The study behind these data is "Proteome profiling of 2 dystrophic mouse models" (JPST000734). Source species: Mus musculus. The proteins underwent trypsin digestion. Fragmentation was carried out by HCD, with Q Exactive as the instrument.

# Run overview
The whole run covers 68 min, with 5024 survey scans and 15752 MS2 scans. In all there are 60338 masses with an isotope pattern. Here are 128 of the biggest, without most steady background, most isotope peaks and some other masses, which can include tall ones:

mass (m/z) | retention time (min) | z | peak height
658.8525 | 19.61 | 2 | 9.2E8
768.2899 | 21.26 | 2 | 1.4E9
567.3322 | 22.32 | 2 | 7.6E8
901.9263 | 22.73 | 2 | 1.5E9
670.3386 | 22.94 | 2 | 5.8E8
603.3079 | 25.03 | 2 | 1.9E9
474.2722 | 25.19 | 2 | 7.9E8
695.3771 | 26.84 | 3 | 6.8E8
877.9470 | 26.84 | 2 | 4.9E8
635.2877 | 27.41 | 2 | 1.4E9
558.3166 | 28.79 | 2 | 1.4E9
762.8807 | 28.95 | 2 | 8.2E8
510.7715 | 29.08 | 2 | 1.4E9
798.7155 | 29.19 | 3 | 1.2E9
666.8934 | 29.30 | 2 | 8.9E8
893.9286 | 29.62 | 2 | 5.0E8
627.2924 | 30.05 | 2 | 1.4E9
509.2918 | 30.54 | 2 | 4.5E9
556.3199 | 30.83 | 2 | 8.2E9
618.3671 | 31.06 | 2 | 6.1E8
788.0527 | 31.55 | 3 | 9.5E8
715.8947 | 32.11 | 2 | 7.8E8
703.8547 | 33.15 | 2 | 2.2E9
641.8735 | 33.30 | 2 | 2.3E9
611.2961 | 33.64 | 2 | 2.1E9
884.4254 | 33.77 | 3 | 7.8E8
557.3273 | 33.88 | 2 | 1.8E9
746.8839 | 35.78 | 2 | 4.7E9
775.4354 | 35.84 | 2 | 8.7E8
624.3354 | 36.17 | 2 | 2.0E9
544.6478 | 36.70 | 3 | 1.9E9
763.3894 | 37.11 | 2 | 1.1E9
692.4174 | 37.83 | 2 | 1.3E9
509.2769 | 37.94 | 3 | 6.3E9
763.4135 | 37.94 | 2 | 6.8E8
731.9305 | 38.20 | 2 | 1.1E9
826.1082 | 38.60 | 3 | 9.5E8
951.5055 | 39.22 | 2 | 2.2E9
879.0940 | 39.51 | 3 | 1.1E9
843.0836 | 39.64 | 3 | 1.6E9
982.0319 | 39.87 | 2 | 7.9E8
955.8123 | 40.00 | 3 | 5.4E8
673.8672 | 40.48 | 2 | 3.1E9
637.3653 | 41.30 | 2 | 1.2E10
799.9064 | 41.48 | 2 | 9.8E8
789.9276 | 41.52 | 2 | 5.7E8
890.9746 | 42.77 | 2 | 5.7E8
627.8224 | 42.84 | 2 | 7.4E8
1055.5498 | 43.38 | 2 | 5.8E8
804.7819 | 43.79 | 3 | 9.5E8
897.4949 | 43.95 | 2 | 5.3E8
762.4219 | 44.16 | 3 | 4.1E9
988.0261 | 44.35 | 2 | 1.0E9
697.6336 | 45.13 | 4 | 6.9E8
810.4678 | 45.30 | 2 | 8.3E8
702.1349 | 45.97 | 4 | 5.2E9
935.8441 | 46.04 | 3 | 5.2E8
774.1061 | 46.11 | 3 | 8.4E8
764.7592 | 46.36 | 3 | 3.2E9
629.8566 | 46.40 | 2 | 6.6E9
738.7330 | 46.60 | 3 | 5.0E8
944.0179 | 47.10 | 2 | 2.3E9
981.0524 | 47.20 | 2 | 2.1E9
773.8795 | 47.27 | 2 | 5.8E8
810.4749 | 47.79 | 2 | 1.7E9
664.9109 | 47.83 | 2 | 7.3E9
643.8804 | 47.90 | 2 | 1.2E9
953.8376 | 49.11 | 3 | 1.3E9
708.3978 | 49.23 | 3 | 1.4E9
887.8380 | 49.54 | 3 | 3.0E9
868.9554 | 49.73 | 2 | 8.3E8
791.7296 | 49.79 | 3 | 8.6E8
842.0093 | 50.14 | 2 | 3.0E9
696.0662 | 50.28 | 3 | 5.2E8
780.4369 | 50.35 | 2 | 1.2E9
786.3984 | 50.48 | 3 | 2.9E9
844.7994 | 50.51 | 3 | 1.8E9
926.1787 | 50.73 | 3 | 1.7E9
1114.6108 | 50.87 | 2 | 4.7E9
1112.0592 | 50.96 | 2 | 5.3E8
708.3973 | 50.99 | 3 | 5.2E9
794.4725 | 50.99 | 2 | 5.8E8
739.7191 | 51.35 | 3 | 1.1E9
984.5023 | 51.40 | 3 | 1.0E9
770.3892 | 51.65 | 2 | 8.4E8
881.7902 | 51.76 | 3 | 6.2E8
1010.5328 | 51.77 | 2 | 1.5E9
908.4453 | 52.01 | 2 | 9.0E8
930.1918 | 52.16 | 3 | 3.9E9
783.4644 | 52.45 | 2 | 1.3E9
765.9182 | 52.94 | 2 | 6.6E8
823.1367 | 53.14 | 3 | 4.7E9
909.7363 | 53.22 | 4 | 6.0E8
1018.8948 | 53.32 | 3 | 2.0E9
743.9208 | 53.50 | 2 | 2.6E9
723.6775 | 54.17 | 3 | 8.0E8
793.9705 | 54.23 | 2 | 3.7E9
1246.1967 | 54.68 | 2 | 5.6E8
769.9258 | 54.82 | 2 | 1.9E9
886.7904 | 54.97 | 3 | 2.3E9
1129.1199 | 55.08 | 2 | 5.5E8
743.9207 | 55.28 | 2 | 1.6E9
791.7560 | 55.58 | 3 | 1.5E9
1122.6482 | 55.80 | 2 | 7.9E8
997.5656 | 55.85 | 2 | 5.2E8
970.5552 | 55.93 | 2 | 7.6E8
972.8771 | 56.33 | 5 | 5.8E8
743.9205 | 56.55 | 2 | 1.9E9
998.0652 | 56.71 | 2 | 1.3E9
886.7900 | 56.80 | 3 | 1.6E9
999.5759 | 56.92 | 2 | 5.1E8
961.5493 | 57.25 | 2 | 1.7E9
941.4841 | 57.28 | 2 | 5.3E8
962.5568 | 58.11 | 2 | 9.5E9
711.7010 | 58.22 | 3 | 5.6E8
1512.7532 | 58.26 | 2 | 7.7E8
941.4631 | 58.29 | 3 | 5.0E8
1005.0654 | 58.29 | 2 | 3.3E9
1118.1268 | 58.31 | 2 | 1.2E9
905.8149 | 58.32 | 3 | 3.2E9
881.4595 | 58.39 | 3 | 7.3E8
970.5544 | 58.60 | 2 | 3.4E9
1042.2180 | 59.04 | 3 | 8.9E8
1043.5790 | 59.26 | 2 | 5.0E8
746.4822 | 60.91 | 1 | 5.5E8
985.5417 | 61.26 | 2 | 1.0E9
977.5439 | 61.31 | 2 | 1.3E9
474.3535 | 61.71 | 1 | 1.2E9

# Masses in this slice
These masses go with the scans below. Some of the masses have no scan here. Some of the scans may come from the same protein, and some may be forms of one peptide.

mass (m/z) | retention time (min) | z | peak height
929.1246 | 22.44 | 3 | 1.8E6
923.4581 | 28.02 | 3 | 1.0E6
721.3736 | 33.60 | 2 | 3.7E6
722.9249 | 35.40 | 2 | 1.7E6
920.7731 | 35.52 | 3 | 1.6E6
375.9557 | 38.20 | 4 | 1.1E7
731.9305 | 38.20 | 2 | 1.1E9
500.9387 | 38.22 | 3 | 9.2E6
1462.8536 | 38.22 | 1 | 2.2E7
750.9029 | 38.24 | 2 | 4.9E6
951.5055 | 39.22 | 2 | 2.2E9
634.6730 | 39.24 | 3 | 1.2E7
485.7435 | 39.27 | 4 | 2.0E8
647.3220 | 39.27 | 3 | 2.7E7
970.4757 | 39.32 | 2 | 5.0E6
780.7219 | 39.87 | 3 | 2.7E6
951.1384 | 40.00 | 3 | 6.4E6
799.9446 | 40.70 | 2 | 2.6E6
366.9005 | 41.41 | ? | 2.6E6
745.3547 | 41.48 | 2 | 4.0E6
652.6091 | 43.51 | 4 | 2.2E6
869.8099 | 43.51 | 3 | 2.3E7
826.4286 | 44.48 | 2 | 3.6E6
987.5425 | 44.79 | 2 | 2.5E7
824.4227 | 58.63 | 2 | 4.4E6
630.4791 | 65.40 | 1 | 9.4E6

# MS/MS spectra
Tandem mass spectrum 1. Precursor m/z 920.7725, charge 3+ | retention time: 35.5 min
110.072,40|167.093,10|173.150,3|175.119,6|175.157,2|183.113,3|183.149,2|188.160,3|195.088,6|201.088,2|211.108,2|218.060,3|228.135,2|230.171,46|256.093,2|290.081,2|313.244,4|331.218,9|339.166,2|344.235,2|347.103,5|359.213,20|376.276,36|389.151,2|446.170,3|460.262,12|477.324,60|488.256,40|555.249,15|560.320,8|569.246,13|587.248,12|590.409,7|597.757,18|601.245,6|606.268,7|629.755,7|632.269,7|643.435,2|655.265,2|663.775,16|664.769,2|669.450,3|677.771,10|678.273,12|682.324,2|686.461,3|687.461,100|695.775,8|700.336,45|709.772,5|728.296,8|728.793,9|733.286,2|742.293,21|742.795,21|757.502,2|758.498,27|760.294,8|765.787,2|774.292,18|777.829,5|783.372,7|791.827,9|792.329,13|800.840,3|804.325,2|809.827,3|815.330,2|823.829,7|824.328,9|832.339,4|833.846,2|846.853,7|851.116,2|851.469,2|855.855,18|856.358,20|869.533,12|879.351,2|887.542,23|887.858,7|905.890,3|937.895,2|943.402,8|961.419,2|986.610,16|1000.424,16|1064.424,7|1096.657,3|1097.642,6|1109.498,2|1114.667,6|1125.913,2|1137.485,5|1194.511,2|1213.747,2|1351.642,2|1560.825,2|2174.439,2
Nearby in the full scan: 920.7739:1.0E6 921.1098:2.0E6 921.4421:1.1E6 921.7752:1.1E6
Peak annotations:
ion	m/z
y1	376.276
y2	477.324
y3	590.409
y4	687.461
y4++	344.235
y5	758.498
y6	887.542
y7	986.610
y8	1114.667
y9	1213.747
b1	359.213
b2	488.256
b4	700.336
b7	1064.424
b8++	601.245
b9++	629.755
b10++	709.772
b11++	774.292
b12++	823.829
b13++	887.858
y4-H2O	669.450
y6-H2O	869.533
y8-H2O	1096.657
y8-NH3	1097.642
b4-H2O	682.324
b5-CH4SO	783.372
b6-CH4SO	943.402
b7-CH4SO	1000.424
b8-CH4SO	1137.485
b9-CH4SO	1194.511
b13-NH3++	879.351
a1	331.218
a2	460.262
int GH-CO	167.093
int GH	195.088
int EA	201.088
int C(+57.02)G	218.060
int VQ	228.135
int C(+57.02)E	290.081
int GC(+57.02)E	347.103
int C(+57.02)EV	389.151
int GC(+57.02)EV	446.170
imm. H	110.072
cleaved tag	230.171
b12++ iso1	824.328
Peptide: (+229.16)-EEPDM(+15.99)C(+57.02)GHGC(+57.02)EVQVEAPITK(+229.16) [0.99]

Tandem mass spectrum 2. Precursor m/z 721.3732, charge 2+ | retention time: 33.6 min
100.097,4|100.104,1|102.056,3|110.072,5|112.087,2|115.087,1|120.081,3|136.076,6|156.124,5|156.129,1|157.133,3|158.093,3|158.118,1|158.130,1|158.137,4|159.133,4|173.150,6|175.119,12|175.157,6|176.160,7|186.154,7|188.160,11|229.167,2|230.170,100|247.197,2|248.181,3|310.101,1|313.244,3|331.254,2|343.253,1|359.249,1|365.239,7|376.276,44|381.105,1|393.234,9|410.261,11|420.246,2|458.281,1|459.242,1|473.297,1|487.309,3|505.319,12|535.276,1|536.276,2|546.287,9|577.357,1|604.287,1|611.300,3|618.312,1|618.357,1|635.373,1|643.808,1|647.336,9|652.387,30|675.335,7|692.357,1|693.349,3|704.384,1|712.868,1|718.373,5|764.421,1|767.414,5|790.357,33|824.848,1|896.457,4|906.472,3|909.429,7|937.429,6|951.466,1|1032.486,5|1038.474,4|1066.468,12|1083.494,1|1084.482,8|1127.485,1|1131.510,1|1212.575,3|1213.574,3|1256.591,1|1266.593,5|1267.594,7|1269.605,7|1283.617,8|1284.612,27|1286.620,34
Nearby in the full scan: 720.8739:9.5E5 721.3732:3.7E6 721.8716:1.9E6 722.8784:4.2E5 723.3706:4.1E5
Peak annotations:
ion	m/z
y1	376.276
y2	505.319
y3	652.387
y4	767.414
y5	896.457
b1	393.234
b2	546.287
b3	675.335
b4	790.357
b5	937.429
b6	1066.468
y1-NH3	359.249
y2-H2O	487.309
y6-NH3	1032.486
a1	365.239
a3	647.336
a5	909.429
a6	1038.474
imm. E	102.056
imm. H	110.072
imm. F	120.081
imm. Y	136.076
cleaved tag	230.170
Peptide: (+229.16)-YH(+15.99)EDFEK(+229.16) [0.90]

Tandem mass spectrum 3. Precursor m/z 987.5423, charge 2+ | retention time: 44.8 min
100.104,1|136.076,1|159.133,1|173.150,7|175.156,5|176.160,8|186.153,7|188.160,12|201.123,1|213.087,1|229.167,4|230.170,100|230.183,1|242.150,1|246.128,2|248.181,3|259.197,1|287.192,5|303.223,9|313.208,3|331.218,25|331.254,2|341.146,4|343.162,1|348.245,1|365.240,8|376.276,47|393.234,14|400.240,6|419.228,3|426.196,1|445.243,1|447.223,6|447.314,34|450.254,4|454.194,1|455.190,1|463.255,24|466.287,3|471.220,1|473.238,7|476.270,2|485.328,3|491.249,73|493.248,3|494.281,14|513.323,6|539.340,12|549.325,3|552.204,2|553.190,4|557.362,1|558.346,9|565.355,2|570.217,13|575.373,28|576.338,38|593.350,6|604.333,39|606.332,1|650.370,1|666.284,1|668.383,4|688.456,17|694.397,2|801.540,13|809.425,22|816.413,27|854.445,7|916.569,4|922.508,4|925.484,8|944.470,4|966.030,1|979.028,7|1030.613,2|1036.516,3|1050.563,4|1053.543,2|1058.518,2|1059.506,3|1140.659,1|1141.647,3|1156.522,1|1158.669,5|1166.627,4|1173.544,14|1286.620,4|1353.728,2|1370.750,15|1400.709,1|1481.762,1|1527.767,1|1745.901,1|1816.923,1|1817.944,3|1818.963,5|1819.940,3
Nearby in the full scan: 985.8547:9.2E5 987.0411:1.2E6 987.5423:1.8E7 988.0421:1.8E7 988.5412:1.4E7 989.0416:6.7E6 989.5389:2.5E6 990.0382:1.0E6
Peak annotations:
ion	m/z
y1	376.276
y2	447.314
y3	575.373
y4	688.456
y5	801.540
y6	916.569
y7	1030.613
y8	1158.669
y10	1370.750
b1	331.218
b2	491.249
b3	604.333
b5	816.413
b6	944.470
b7	1058.518
b8	1173.544
b9	1286.620
b11	1527.767
y3-H2O	557.362
y3-NH3	558.346
y8-H2O	1140.659
y8-NH3	1141.647
y10-NH3	1353.728
b2-H2O	473.238
b8-NH3	1156.522
a1	303.223
a2	463.255
a3	576.338
parent-NH3++	979.028
int PD	213.087
int IQ	242.150
int PDQ	341.146
int NDI	343.162
int PDQN	455.190
int QNDI	471.220
int PDQND	570.217
cleaved tag	230.170
Peptide: (+229.16)-TC(+57.02)LPDQNDIIQAK(+229.16) [0.99]

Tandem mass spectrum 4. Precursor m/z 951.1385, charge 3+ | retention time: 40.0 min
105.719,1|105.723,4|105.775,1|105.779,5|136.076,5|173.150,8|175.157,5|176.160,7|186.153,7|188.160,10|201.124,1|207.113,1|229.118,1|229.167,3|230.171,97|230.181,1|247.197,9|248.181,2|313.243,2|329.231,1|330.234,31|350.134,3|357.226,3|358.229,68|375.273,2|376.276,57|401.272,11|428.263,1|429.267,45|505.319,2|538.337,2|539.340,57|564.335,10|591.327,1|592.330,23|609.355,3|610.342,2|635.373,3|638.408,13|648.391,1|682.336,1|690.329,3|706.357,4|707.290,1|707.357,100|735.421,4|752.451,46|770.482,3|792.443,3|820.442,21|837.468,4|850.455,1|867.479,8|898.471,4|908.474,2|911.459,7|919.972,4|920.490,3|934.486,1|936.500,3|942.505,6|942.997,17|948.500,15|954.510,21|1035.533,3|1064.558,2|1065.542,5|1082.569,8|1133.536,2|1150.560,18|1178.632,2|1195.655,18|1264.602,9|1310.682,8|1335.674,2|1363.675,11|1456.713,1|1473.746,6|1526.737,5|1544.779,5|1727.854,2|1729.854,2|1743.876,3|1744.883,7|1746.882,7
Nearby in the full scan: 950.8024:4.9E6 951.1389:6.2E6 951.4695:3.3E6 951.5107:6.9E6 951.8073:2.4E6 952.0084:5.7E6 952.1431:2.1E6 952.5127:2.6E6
Peak annotations:
ion	m/z
b1	358.229
b2	429.267
b3	592.330
b4	707.357
b5	820.442
b6	948.500
b7	1035.533
b8	1150.560
b9	1264.602
b4-NH3	690.329
b8-NH3	1133.536
a1	330.234
a2	401.272
a3	564.335
a5	792.443
int AYD	350.134
imm. Y	136.076
cleaved tag	230.171
Peptide: (+229.16)-QAYDLQSDNMYK(+229.16)SDLQWMR via the M+1 peak [0.98]

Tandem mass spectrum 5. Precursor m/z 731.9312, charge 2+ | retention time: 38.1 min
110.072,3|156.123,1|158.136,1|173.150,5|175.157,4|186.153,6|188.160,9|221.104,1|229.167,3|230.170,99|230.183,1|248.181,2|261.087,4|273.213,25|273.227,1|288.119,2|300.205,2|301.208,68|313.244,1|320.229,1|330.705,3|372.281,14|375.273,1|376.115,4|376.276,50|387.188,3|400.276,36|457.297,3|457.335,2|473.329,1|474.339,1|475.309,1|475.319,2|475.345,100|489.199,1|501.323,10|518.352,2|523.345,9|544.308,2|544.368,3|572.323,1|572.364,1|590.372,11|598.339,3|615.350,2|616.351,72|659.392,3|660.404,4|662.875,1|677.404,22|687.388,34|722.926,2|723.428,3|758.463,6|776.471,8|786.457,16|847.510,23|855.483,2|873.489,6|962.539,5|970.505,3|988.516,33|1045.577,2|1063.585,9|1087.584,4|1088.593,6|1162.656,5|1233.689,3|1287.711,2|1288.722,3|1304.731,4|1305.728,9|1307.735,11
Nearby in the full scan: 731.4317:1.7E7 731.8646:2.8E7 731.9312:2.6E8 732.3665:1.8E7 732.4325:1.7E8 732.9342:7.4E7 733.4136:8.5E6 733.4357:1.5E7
Peak annotations:
ion	m/z
y1	376.276
y2	475.345
y3	590.372
y4	677.404
y5	776.471
y6	847.510
y7	962.539
y8	1063.585
y9	1162.656
b1	301.208
b2	400.276
b3	501.323
b4	616.351
b5	687.388
b6	786.457
b7	873.489
b8	988.516
b9	1087.584
y2-H2O	457.335
y3-H2O	572.364
y4-H2O	659.392
y5-H2O	758.463
y8-H2O	1045.577
b4-H2O	598.339
b7-H2O	855.483
b8-H2O	970.505
a1	273.213
a2	372.281
a3	473.329
parent-H2O++	722.926
int TDA	288.119
int VTDA	387.188
cleaved tag	230.170
parent-H2O++ iso1	723.428
Peptide: (+229.16)-AVTDAVSDVK(+229.16) [0.99]

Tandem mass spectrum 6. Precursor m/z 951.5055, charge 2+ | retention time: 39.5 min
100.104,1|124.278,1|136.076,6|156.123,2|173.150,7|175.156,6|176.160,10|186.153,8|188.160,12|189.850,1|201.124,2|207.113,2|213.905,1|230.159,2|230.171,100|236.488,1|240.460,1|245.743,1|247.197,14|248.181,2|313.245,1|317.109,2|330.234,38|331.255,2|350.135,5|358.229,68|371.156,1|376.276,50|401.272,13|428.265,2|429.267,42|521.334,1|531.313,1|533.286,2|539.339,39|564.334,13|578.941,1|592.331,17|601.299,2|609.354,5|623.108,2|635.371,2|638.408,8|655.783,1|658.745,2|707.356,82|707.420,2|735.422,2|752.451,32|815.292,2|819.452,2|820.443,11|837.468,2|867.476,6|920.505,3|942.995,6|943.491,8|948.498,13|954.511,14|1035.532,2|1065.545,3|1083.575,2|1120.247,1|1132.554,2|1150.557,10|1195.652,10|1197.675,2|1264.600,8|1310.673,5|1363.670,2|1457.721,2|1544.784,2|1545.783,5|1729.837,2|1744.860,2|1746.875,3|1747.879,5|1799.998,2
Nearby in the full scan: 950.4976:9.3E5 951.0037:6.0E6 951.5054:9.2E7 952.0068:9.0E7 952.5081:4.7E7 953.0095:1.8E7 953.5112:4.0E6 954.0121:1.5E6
Peak annotations:
ion	m/z
y1	376.276
y2	539.339
y3	638.408
y4	752.451
y5	867.476
y6	954.511
y8	1195.652
y9	1310.673
y11	1544.784
b1	358.229
b2	429.267
b3	592.331
b4	707.356
b5	820.443
b6	948.498
b7	1035.532
b8	1150.557
b9	1264.600
b10	1363.670
y4-NH3	735.422
y7-NH3	1065.545
b8-H2O	1132.554
a1	330.234
a2	401.272
a3	564.334
a6	920.505
parent-NH3++	942.995
int SDN	317.109
int AYD	350.135
imm. Y	136.076
cleaved tag	230.171
parent-NH3++ iso1	943.491
Peptide: (+229.16)-QAYDLQSDNVYK(+229.16) [0.99]

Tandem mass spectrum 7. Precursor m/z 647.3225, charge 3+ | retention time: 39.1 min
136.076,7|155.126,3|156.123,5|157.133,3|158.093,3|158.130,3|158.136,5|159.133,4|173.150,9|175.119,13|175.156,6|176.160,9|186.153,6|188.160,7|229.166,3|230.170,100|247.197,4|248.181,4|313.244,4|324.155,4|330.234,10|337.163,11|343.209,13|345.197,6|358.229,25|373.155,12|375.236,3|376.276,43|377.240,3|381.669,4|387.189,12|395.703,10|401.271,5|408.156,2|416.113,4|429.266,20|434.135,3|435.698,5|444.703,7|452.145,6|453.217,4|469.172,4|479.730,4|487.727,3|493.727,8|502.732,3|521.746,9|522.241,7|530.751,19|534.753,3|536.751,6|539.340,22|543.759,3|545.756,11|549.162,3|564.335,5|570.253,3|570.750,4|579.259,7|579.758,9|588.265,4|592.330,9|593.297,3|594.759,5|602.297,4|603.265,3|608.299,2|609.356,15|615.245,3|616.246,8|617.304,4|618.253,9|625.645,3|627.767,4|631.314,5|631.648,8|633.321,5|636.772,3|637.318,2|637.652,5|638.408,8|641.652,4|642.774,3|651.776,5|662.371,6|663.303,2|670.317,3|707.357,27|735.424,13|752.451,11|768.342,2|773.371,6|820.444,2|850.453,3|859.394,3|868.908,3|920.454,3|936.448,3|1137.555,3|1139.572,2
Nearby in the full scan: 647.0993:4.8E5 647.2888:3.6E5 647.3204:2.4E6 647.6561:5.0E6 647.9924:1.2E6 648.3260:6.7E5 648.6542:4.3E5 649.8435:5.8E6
Relative to scan 6, this peptide measures about 37.95 Da heavier. Recurring here: that scan's b2, b3, b4, b5, y1, y2, y3 and y4.
Peak annotations:
ion	m/z
y1	376.276
y2	539.340
y3	638.408
y4	752.451
y5++	453.217
y8++	617.304
b1	358.229
b2	429.266
b3	592.330
b4	707.357
b5	820.444
y4-NH3	735.424
y5-NH3++	444.703
y6-H2O++	487.727
y8-H2O++	608.299
a1	330.234
a2	401.271
a3	564.335
parent-NH3+++	641.652
imm. Y	136.076
cleaved tag	230.170
Peptide: (+229.16)-QAYDLQSDNVYK(+229.16) and a calcium ion in place of two protons (+37.947 Da), position not fixed by the fragments [0.90]

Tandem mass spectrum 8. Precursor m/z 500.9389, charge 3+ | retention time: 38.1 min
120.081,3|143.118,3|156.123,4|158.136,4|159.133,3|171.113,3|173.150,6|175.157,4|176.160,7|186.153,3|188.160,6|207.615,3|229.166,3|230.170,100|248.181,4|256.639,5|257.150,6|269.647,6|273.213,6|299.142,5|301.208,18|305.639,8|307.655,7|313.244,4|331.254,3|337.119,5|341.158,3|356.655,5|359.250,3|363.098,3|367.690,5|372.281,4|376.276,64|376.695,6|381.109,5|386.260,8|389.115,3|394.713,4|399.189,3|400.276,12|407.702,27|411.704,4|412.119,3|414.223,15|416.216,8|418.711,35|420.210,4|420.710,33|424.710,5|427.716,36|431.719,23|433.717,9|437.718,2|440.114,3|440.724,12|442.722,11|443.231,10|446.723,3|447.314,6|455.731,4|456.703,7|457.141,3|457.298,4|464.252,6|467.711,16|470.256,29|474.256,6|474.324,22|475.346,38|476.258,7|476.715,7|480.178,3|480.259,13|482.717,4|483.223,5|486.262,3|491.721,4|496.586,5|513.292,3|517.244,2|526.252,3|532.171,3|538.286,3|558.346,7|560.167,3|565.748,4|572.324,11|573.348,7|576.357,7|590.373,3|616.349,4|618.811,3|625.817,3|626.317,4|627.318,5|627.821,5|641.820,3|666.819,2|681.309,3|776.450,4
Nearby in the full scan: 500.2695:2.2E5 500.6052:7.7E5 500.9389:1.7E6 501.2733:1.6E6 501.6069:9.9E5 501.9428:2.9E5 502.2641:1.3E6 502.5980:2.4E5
Compared with scan 5, this peptide measures about 37.95 Da heavier. Recurring here: scan 5's b1, b2, b4, y1 and y2.
Peak annotations:
ion	m/z
y1	376.276
y2	475.346
y6++	443.231
b1	301.208
b2	400.276
b4	616.349
y1-NH3	359.250
a1	273.213
a2	372.281
cleaved tag	230.170
Peptide: (+229.16)-AVTDAVSDVK(+229.16) and a calcium ion in place of two protons (+37.947 Da), position not fixed by the fragments [0.90]

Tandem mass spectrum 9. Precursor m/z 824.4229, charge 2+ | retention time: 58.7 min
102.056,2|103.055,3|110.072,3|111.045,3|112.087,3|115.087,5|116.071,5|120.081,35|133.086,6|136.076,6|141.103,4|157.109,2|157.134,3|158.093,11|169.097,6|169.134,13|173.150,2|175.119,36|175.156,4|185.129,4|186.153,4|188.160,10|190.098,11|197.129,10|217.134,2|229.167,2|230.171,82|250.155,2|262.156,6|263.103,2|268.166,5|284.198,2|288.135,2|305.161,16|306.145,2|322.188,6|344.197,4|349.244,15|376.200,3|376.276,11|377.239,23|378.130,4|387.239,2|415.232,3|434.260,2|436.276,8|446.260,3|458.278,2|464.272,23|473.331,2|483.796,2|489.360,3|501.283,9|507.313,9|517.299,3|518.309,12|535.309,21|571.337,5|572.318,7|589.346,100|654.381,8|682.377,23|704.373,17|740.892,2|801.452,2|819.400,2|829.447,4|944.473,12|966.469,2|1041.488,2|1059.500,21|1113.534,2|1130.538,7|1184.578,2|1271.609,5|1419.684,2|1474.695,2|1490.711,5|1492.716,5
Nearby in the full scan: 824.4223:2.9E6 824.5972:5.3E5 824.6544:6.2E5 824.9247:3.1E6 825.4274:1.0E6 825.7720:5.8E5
Peak annotations:
ion	m/z
y1	175.119
y2	322.188
y4	518.309
y5	589.346
y6	704.373
y7	819.400
y8	966.469
y9	1113.534
y10	1184.578
y11	1271.609
b1	377.239
b2	464.272
b3	535.309
b4	682.377
b5	829.447
b6	944.473
b7	1059.500
b8	1130.538
y1-H2O	157.109
y1-NH3	158.093
y2-NH3	305.161
y4-NH3	501.283
y5-NH3	572.318
b2-H2O	446.260
b3-H2O	517.299
b7-H2O	1041.488
a1	349.244
a2	436.276
a3	507.313
a4	654.381
a5	801.452
int AP-CO	141.103
int AP	169.097
int PV-CO	169.134
int PV	197.129
int FD	263.103
int APV	268.166
int SAF-H2O	288.135
int SAF	306.145
int PVF	344.197
int FDD	378.130
int APVF	415.232
imm. R-NH3	112.087
imm. F	120.081
cleaved tag	230.171
Peptide: (+229.16)-FSAFFDDAPVFR [0.99]

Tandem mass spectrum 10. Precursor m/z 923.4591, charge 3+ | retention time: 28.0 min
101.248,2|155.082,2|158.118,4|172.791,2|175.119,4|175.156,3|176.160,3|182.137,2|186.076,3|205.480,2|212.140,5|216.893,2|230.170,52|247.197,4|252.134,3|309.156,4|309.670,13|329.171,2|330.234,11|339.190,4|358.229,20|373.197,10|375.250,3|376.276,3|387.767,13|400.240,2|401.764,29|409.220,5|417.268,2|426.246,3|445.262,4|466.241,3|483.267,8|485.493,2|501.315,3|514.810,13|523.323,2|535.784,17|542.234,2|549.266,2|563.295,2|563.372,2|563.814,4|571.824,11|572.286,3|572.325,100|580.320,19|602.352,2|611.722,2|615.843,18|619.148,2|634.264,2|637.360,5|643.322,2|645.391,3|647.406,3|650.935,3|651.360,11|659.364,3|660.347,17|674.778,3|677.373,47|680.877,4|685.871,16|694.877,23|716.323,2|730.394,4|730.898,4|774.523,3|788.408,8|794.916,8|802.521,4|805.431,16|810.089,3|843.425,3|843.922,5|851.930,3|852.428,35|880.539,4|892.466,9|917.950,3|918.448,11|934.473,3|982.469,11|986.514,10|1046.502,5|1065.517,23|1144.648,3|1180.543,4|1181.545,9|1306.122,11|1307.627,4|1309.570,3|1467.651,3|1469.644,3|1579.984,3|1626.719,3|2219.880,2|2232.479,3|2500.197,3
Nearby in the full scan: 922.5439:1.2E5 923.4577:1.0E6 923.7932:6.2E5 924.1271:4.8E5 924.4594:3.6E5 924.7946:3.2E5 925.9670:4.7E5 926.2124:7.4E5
Peak annotations:
ion	m/z
y1	175.119
y4	426.246
y5	483.267
y6	580.320
y7	677.373
y7++	339.190
y8	805.431
y9	934.473
y10	1065.517
y11	1180.543
y14	1467.651
b1	358.229
b2	445.262
b3	802.521
b3++	401.764
b5++	514.810
b6++	572.325
b7++	615.843
b8++	651.360
b9++	694.877
b10++	730.394
b11++	794.916
b12++	852.428
b13++	917.950
b14++	982.469
b15++	1046.502
y4-NH3	409.220
y5-NH3	466.241
y6-NH3	563.295
y7-NH3	660.347
y8-NH3	788.408
b6-NH3++	563.814
b9-H2O++	685.871
b12-H2O++	843.425
b12-NH3++	843.922
a1	330.234
a2	417.268
a3	774.523
int PG	155.082
int PPG	252.134
int PGPG	309.156
cleaved tag	230.170
b10++ iso1	730.898
Peptide: (+229.16)-QSK(+229.16)PEDSASAEDMEQPPGPGPR [0.99]

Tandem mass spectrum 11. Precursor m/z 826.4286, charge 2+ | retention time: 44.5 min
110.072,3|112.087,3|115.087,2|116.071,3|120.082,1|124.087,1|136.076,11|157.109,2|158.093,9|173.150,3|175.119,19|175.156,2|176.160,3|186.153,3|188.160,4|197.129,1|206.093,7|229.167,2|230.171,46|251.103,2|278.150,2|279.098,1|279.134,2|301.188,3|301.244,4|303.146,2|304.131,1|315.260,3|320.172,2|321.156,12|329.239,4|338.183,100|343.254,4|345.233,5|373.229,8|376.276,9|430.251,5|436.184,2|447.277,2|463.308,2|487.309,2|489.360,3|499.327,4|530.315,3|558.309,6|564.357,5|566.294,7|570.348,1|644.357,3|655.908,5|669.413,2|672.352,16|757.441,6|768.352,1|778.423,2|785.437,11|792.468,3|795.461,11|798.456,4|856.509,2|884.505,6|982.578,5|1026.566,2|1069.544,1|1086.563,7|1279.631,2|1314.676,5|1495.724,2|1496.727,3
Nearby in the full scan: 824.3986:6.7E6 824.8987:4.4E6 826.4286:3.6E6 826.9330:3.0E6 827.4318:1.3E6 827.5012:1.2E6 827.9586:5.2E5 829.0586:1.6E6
Peak annotations:
ion	m/z
y1	175.119
y2	338.183
y4	566.294
y6	768.352
y11	1279.631
b1	373.229
b2	430.251
b3	558.309
b4	672.352
b5	785.437
b6	884.505
b8	1086.563
b10	1314.676
y1-H2O	157.109
y1-NH3	158.093
y2-H2O	320.172
y2-NH3	321.156
y3-NH3	436.184
b8-NH3	1069.544
a1	345.233
a3	530.315
a4	644.357
a5	757.441
a6	856.509
int DY-CO	251.103
int DY	279.098
imm. R-NH3	112.087
imm. Y	136.076
cleaved tag	230.171
Peptide: (+229.16)-E(+14.02)GQNLVSDIDYR [0.90]

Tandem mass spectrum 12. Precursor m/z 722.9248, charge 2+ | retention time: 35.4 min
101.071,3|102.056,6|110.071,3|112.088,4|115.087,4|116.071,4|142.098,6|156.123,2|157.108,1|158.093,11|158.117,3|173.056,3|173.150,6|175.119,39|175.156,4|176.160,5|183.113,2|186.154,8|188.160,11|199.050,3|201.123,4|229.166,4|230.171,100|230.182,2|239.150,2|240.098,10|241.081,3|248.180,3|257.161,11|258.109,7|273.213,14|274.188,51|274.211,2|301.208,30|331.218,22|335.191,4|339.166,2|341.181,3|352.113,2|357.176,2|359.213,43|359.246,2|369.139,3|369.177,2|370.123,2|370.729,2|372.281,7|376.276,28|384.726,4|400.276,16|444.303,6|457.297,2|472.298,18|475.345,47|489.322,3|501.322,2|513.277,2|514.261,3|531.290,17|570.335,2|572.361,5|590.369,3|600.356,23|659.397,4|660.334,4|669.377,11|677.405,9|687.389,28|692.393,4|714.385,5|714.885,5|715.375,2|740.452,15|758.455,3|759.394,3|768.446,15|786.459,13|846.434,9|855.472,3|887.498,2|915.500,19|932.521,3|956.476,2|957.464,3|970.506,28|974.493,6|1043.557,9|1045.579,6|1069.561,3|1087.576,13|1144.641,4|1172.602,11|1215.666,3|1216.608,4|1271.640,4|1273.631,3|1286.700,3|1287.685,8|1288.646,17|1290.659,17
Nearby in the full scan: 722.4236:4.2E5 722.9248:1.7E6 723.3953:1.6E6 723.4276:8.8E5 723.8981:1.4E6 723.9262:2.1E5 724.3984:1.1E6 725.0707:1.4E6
Compared with scan 5, the neutral mass is about 18.01 Da lighter. Recurring here: that scan's b1, b2, b3, y1, y2, y3 and y4. Shifted by that mass: that scan's b5 to 669.377, b6 to 768.446, b7 to 855.472, b8 to 970.506, y8 to 1045.579.
Peak annotations:
ion	m/z
y1	376.276
y2	475.345
y3	590.369
y4	677.405
y8	1045.579
y9	1144.641
b1	301.208
b2	400.276
b3	501.322
b5	669.377
b6	768.446
b7	855.472
b8	970.506
y1-NH3	359.246
y3-H2O	572.361
y4-H2O	659.397
y5-H2O	758.455
a1	273.213
a2	372.281
a6	740.452
int VTD(-18.01)A	369.177
cleaved tag	230.171
Peptide: (+229.16)-AVTD(-18.01)AVSDVK(+229.16) [0.55] or (+229.16)-AVTDAVSD(-18.01)VK(+229.16) [0.20] or (+229.16)-AVTDAVS(-18.01)DVK(+229.16) [0.05]

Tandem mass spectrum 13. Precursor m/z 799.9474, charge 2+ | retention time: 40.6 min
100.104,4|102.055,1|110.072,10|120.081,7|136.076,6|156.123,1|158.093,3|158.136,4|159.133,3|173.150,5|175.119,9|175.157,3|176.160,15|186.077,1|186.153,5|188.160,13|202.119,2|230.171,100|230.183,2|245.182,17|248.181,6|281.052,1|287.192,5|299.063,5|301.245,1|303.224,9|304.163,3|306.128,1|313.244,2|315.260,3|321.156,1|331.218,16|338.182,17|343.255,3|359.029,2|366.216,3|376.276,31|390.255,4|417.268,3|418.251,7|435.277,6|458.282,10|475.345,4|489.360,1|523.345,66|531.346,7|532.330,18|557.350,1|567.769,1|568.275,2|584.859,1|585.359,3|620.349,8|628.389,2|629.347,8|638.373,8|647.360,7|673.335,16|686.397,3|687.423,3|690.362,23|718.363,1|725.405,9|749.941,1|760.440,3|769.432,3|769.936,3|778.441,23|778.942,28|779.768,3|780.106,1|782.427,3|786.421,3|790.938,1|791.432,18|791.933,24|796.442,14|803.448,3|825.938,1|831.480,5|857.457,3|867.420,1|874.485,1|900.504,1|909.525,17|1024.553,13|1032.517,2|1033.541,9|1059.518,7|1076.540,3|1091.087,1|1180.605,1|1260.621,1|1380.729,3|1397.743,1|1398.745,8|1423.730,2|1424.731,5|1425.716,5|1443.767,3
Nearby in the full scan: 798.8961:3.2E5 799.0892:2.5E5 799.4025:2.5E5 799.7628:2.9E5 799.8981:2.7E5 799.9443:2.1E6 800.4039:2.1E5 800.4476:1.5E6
Peak annotations:
ion	m/z
y1	376.276
y2	523.345
y3	638.373
y4	725.405
y5	796.442
y6	909.525
y7	1024.553
b1	331.218
b2	418.251
b4	690.362
b5	803.448
b6	874.485
b8	1076.540
b4-NH3	673.335
b5-NH3	786.421
b6-NH3	857.457
b8-NH3	1059.518
a1	303.224
a2	390.255
parent-H2O++	790.938
parent-NH3++	791.432
imm. F	120.081
cleaved tag	230.171
parent-NH3++ iso1	791.933
Peptide: (+229.16)-TSR(+0.98)DIASDFK(+229.16) [0.85]

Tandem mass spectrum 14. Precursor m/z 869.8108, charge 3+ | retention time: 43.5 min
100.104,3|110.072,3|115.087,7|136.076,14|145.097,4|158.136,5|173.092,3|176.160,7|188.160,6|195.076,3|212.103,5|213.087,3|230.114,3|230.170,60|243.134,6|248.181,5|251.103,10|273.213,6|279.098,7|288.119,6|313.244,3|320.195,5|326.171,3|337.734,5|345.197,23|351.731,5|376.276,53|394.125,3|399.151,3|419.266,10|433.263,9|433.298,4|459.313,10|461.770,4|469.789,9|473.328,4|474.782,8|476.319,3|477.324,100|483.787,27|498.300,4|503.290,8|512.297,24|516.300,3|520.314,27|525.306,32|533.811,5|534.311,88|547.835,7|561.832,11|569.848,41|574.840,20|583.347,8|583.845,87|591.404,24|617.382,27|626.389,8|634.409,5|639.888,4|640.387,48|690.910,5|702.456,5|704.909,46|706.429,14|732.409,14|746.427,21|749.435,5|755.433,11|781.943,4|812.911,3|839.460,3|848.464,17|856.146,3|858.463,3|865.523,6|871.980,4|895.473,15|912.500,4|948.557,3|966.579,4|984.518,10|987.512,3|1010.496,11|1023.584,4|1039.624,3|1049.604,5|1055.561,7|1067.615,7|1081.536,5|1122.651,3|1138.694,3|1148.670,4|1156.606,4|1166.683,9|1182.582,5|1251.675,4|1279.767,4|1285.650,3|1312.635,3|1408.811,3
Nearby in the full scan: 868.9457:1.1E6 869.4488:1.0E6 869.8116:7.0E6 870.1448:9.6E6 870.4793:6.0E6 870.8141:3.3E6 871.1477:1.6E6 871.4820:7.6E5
Peak annotations:
ion	m/z
y1	376.276
y2	477.324
y3	634.409
y4	749.435
y5	912.500
b1	345.197
b2	702.456
b2++	351.731
b3	865.523
b3++	433.263
b4++	483.787
b5	1067.615
b5++	534.311
b6	1166.683
b6++	583.845
b7	1279.767
b7++	640.387
b8	1408.811
b8++	704.909
b9++	755.433
b11++	848.464
b13++	987.512
y2-H2O	459.313
y3-NH3	617.382
y4-NH3	732.409
y5-NH3	895.473
y6-NH3	1010.496
y7-NH3	1081.536
y8-NH3	1182.582
y12-NH3++	812.911
b4-H2O	948.557
b4-H2O++	474.782
b5-H2O	1049.604
b5-H2O++	525.306
b6-H2O	1148.670
b6-H2O++	574.840
b9-H2O++	746.427
b10-H2O++	781.943
b11-H2O++	839.460
a5	1039.624
a6	1138.694
int TA-CO	145.097
int TA	173.092
int LE	243.134
int DY-CO	251.103
int DY	279.098
int TAD	288.119
int DYD	394.125
imm. Y	136.076
cleaved tag	230.170
Peptide: (+229.16)-DK(+229.16)YTTVLETADYDR(+0.98)TK(+229.16) [0.90]

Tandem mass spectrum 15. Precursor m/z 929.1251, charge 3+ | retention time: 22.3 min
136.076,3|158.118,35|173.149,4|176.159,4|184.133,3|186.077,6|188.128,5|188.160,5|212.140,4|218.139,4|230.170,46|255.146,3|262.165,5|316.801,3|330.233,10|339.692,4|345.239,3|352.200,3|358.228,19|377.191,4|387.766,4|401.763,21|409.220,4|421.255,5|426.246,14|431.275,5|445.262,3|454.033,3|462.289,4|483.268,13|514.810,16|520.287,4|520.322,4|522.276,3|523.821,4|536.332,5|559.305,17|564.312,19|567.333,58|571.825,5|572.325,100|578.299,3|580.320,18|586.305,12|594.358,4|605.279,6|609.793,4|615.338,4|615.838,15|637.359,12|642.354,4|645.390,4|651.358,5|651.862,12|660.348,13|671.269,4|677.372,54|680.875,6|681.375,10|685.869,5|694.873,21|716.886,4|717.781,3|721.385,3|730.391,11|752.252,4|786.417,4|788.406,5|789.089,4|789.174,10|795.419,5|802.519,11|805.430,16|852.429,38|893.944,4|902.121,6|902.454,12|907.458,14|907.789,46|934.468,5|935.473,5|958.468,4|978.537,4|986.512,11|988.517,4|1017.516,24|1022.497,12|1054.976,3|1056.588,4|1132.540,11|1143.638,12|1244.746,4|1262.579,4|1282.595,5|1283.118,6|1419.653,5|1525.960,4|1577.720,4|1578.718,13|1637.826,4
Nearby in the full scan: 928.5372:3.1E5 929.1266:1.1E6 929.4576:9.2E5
Peak annotations:
ion	m/z
y4	426.246
y5	483.268
y6	580.320
y7	677.372
y8	805.430
y9	934.468
b1	358.228
b2	445.262
b3	802.519
b3++	401.763
b5++	514.810
b6	1143.638
b6++	572.325
b7++	615.838
b8++	651.358
b9++	694.873
b10++	730.391
b12++	852.429
y2-NH3	255.146
y4-NH3	409.220
y7-NH3	660.348
y8-NH3	788.406
y10-CH4SO	1017.516
y11-CH4SO	1132.540
y14-CH4SO	1419.653
y16-CH4SO	1577.720
b8-H2O++	642.354
b9-H2O++	685.869
b10-H2O++	721.385
a1	330.233
parent-CH4SO+++	907.458
cleaved tag	230.170
b8++ iso1	651.862
parent-CH4SO+++ iso1	907.789
y9 iso1	935.473
y16-CH4SO iso1	1578.718
Peptide: (+229.16)-QSK(+229.16)PEDSASAEDM(+15.99)EQPPGPGPR via the M+1 peak [0.99]

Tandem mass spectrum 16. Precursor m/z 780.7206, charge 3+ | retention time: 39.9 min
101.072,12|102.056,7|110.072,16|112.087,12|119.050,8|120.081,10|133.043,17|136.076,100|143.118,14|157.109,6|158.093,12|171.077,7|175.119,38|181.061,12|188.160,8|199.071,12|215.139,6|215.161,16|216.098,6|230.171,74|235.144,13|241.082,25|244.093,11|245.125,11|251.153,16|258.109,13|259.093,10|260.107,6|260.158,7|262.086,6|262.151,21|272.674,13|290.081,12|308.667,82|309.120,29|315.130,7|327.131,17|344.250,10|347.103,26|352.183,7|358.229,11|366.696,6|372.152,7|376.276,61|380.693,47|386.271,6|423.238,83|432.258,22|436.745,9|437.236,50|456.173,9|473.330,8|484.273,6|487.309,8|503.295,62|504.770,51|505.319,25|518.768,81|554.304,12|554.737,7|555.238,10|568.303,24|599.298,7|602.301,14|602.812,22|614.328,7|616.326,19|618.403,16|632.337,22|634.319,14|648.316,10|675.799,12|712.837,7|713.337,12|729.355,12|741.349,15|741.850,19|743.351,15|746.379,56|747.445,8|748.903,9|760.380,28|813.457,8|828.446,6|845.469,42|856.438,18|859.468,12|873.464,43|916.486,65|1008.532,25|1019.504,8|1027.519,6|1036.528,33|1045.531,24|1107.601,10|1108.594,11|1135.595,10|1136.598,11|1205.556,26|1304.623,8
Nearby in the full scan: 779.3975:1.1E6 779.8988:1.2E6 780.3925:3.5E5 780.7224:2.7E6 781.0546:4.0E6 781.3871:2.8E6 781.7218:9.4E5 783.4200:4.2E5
Peak annotations:
ion	m/z
y1	175.119
y2	262.151
y4	432.258
y5	503.295
y6	632.337
y7	746.379
y8	859.468
y9	916.486
y10	1045.531
y11	1205.556
y12	1304.623
b1	386.271
b2++	251.153
b3	616.326
b3++	308.667
b4++	352.183
b5	760.380
b5++	380.693
b6	873.464
b6++	437.236
b7	1036.528
b7++	518.768
b8	1135.595
b8++	568.303
b9++	648.316
b10++	712.837
b11++	741.349
y1-H2O	157.109
y1-NH3	158.093
y2-NH3	245.125
y6-H2O	614.328
y7-NH3	729.355
y10-H2O	1027.519
b2-NH3	484.273
b3-NH3	599.298
b5-NH3	743.351
b6-NH3	856.438
b7-NH3	1019.504
a6	845.469
a7	1008.532
a8	1107.601
int NE-CO	216.098
int NE	244.093
int EAG	258.109
int VC(+57.02)	260.107
int C(+57.02)E-CO	262.086
int C(+57.02)E	290.081
int NEA	315.130
int C(+57.02)EG	347.103
int NEAG	372.152
imm. E	102.056
imm. R-NH3	112.087
imm. C(cam)	133.043
imm. Y	136.076
cleaved tag	230.171
b11++ iso1	741.850
a8 iso1	1108.594
b8 iso1	1136.598
Peptide: (+229.16)-RDDSGIYVC(+57.02)EGINEAGISR [0.99]

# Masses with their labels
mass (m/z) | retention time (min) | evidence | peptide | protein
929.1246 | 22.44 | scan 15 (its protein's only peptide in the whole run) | (+229.16)-QSK(+229.16)PEDSASAEDM(+15.99)EQPPGPGPR via the M+1 peak | Gemin5 (rests on one peptide)
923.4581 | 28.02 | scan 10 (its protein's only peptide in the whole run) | (+229.16)-QSK(+229.16)PEDSASAEDMEQPPGPGPR | Gemin5 (rests on one peptide)
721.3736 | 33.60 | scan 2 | (+229.16)-YH(+15.99)EDFEK(+229.16) | Neb
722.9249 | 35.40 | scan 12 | (+229.16)-AVTD(-18.01)AVSDVK(+229.16) (site uncertain) | Neb
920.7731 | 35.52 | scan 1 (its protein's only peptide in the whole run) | (+229.16)-EEPDM(+15.99)C(+57.02)GHGC(+57.02)EVQVEAPITK(+229.16) | Lrba (rests on one peptide)
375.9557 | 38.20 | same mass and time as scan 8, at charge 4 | (+229.16)-AVTDAVSDVK(+229.16), carrying a calcium ion in place of two protons (+37.947 Da) at an undetermined site | Neb
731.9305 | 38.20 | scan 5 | (+229.16)-AVTDAVSDVK(+229.16) | Neb
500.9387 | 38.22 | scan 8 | (+229.16)-AVTDAVSDVK(+229.16) plus a calcium ion in place of two protons (+37.947 Da), site not determined | Neb
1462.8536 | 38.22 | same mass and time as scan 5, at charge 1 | (+229.16)-AVTDAVSDVK(+229.16) | Neb
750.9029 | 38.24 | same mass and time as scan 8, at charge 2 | (+229.16)-AVTDAVSDVK(+229.16) with a calcium ion in place of two protons (+37.947 Da); the site is not settled | Neb
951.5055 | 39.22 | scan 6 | (+229.16)-QAYDLQSDNVYK(+229.16) | Neb
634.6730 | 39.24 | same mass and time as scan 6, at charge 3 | (+229.16)-QAYDLQSDNVYK(+229.16) | Neb
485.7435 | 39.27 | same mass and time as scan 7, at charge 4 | (+229.16)-QAYDLQSDNVYK(+229.16) with a calcium ion in place of two protons (+37.947 Da) (unlocalised) | Neb
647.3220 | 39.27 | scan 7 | (+229.16)-QAYDLQSDNVYK(+229.16) + a calcium ion in place of two protons (+37.947 Da) (site open) | Neb
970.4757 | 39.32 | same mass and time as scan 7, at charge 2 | (+229.16)-QAYDLQSDNVYK(+229.16) + a calcium ion in place of two protons (+37.947 Da) (site open) | Neb
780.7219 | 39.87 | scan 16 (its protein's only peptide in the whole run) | (+229.16)-RDDSGIYVC(+57.02)EGINEAGISR | Vcam1 (rests on one peptide)
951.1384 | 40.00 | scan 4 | (+229.16)-QAYDLQSDNMYK(+229.16)SDLQWMR via the M+1 peak | Neb
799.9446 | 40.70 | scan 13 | (+229.16)-TSR(+0.98)DIASDFK(+229.16) | Neb
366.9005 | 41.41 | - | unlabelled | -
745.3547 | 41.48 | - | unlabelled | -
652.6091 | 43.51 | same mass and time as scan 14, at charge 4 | (+229.16)-DK(+229.16)YTTVLETADYDR(+0.98)TK(+229.16) | Neb
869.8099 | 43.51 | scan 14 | (+229.16)-DK(+229.16)YTTVLETADYDR(+0.98)TK(+229.16) | Neb
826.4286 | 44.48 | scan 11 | (+229.16)-E(+14.02)GQNLVSDIDYR | Neb
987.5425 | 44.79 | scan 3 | (+229.16)-TC(+57.02)LPDQNDIIQAK(+229.16) | Neb
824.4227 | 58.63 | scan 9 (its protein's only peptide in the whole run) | (+229.16)-FSAFFDDAPVFR | Dhx16 (rests on one peptide)
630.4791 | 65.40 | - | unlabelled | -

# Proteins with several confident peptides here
- Scans 2, 3, 4, 5, 6, 7, 8, 11, 12, 13 and 14: 8 peptides of Nebulin (Neb, A0A571BF58). These scans cover residues 2293-2302, 2640-2651, 2883-2901, 4085-4097, 5037-5048, 5402-5417, 6050-6059 and 7290-7296 of its 7523 residues.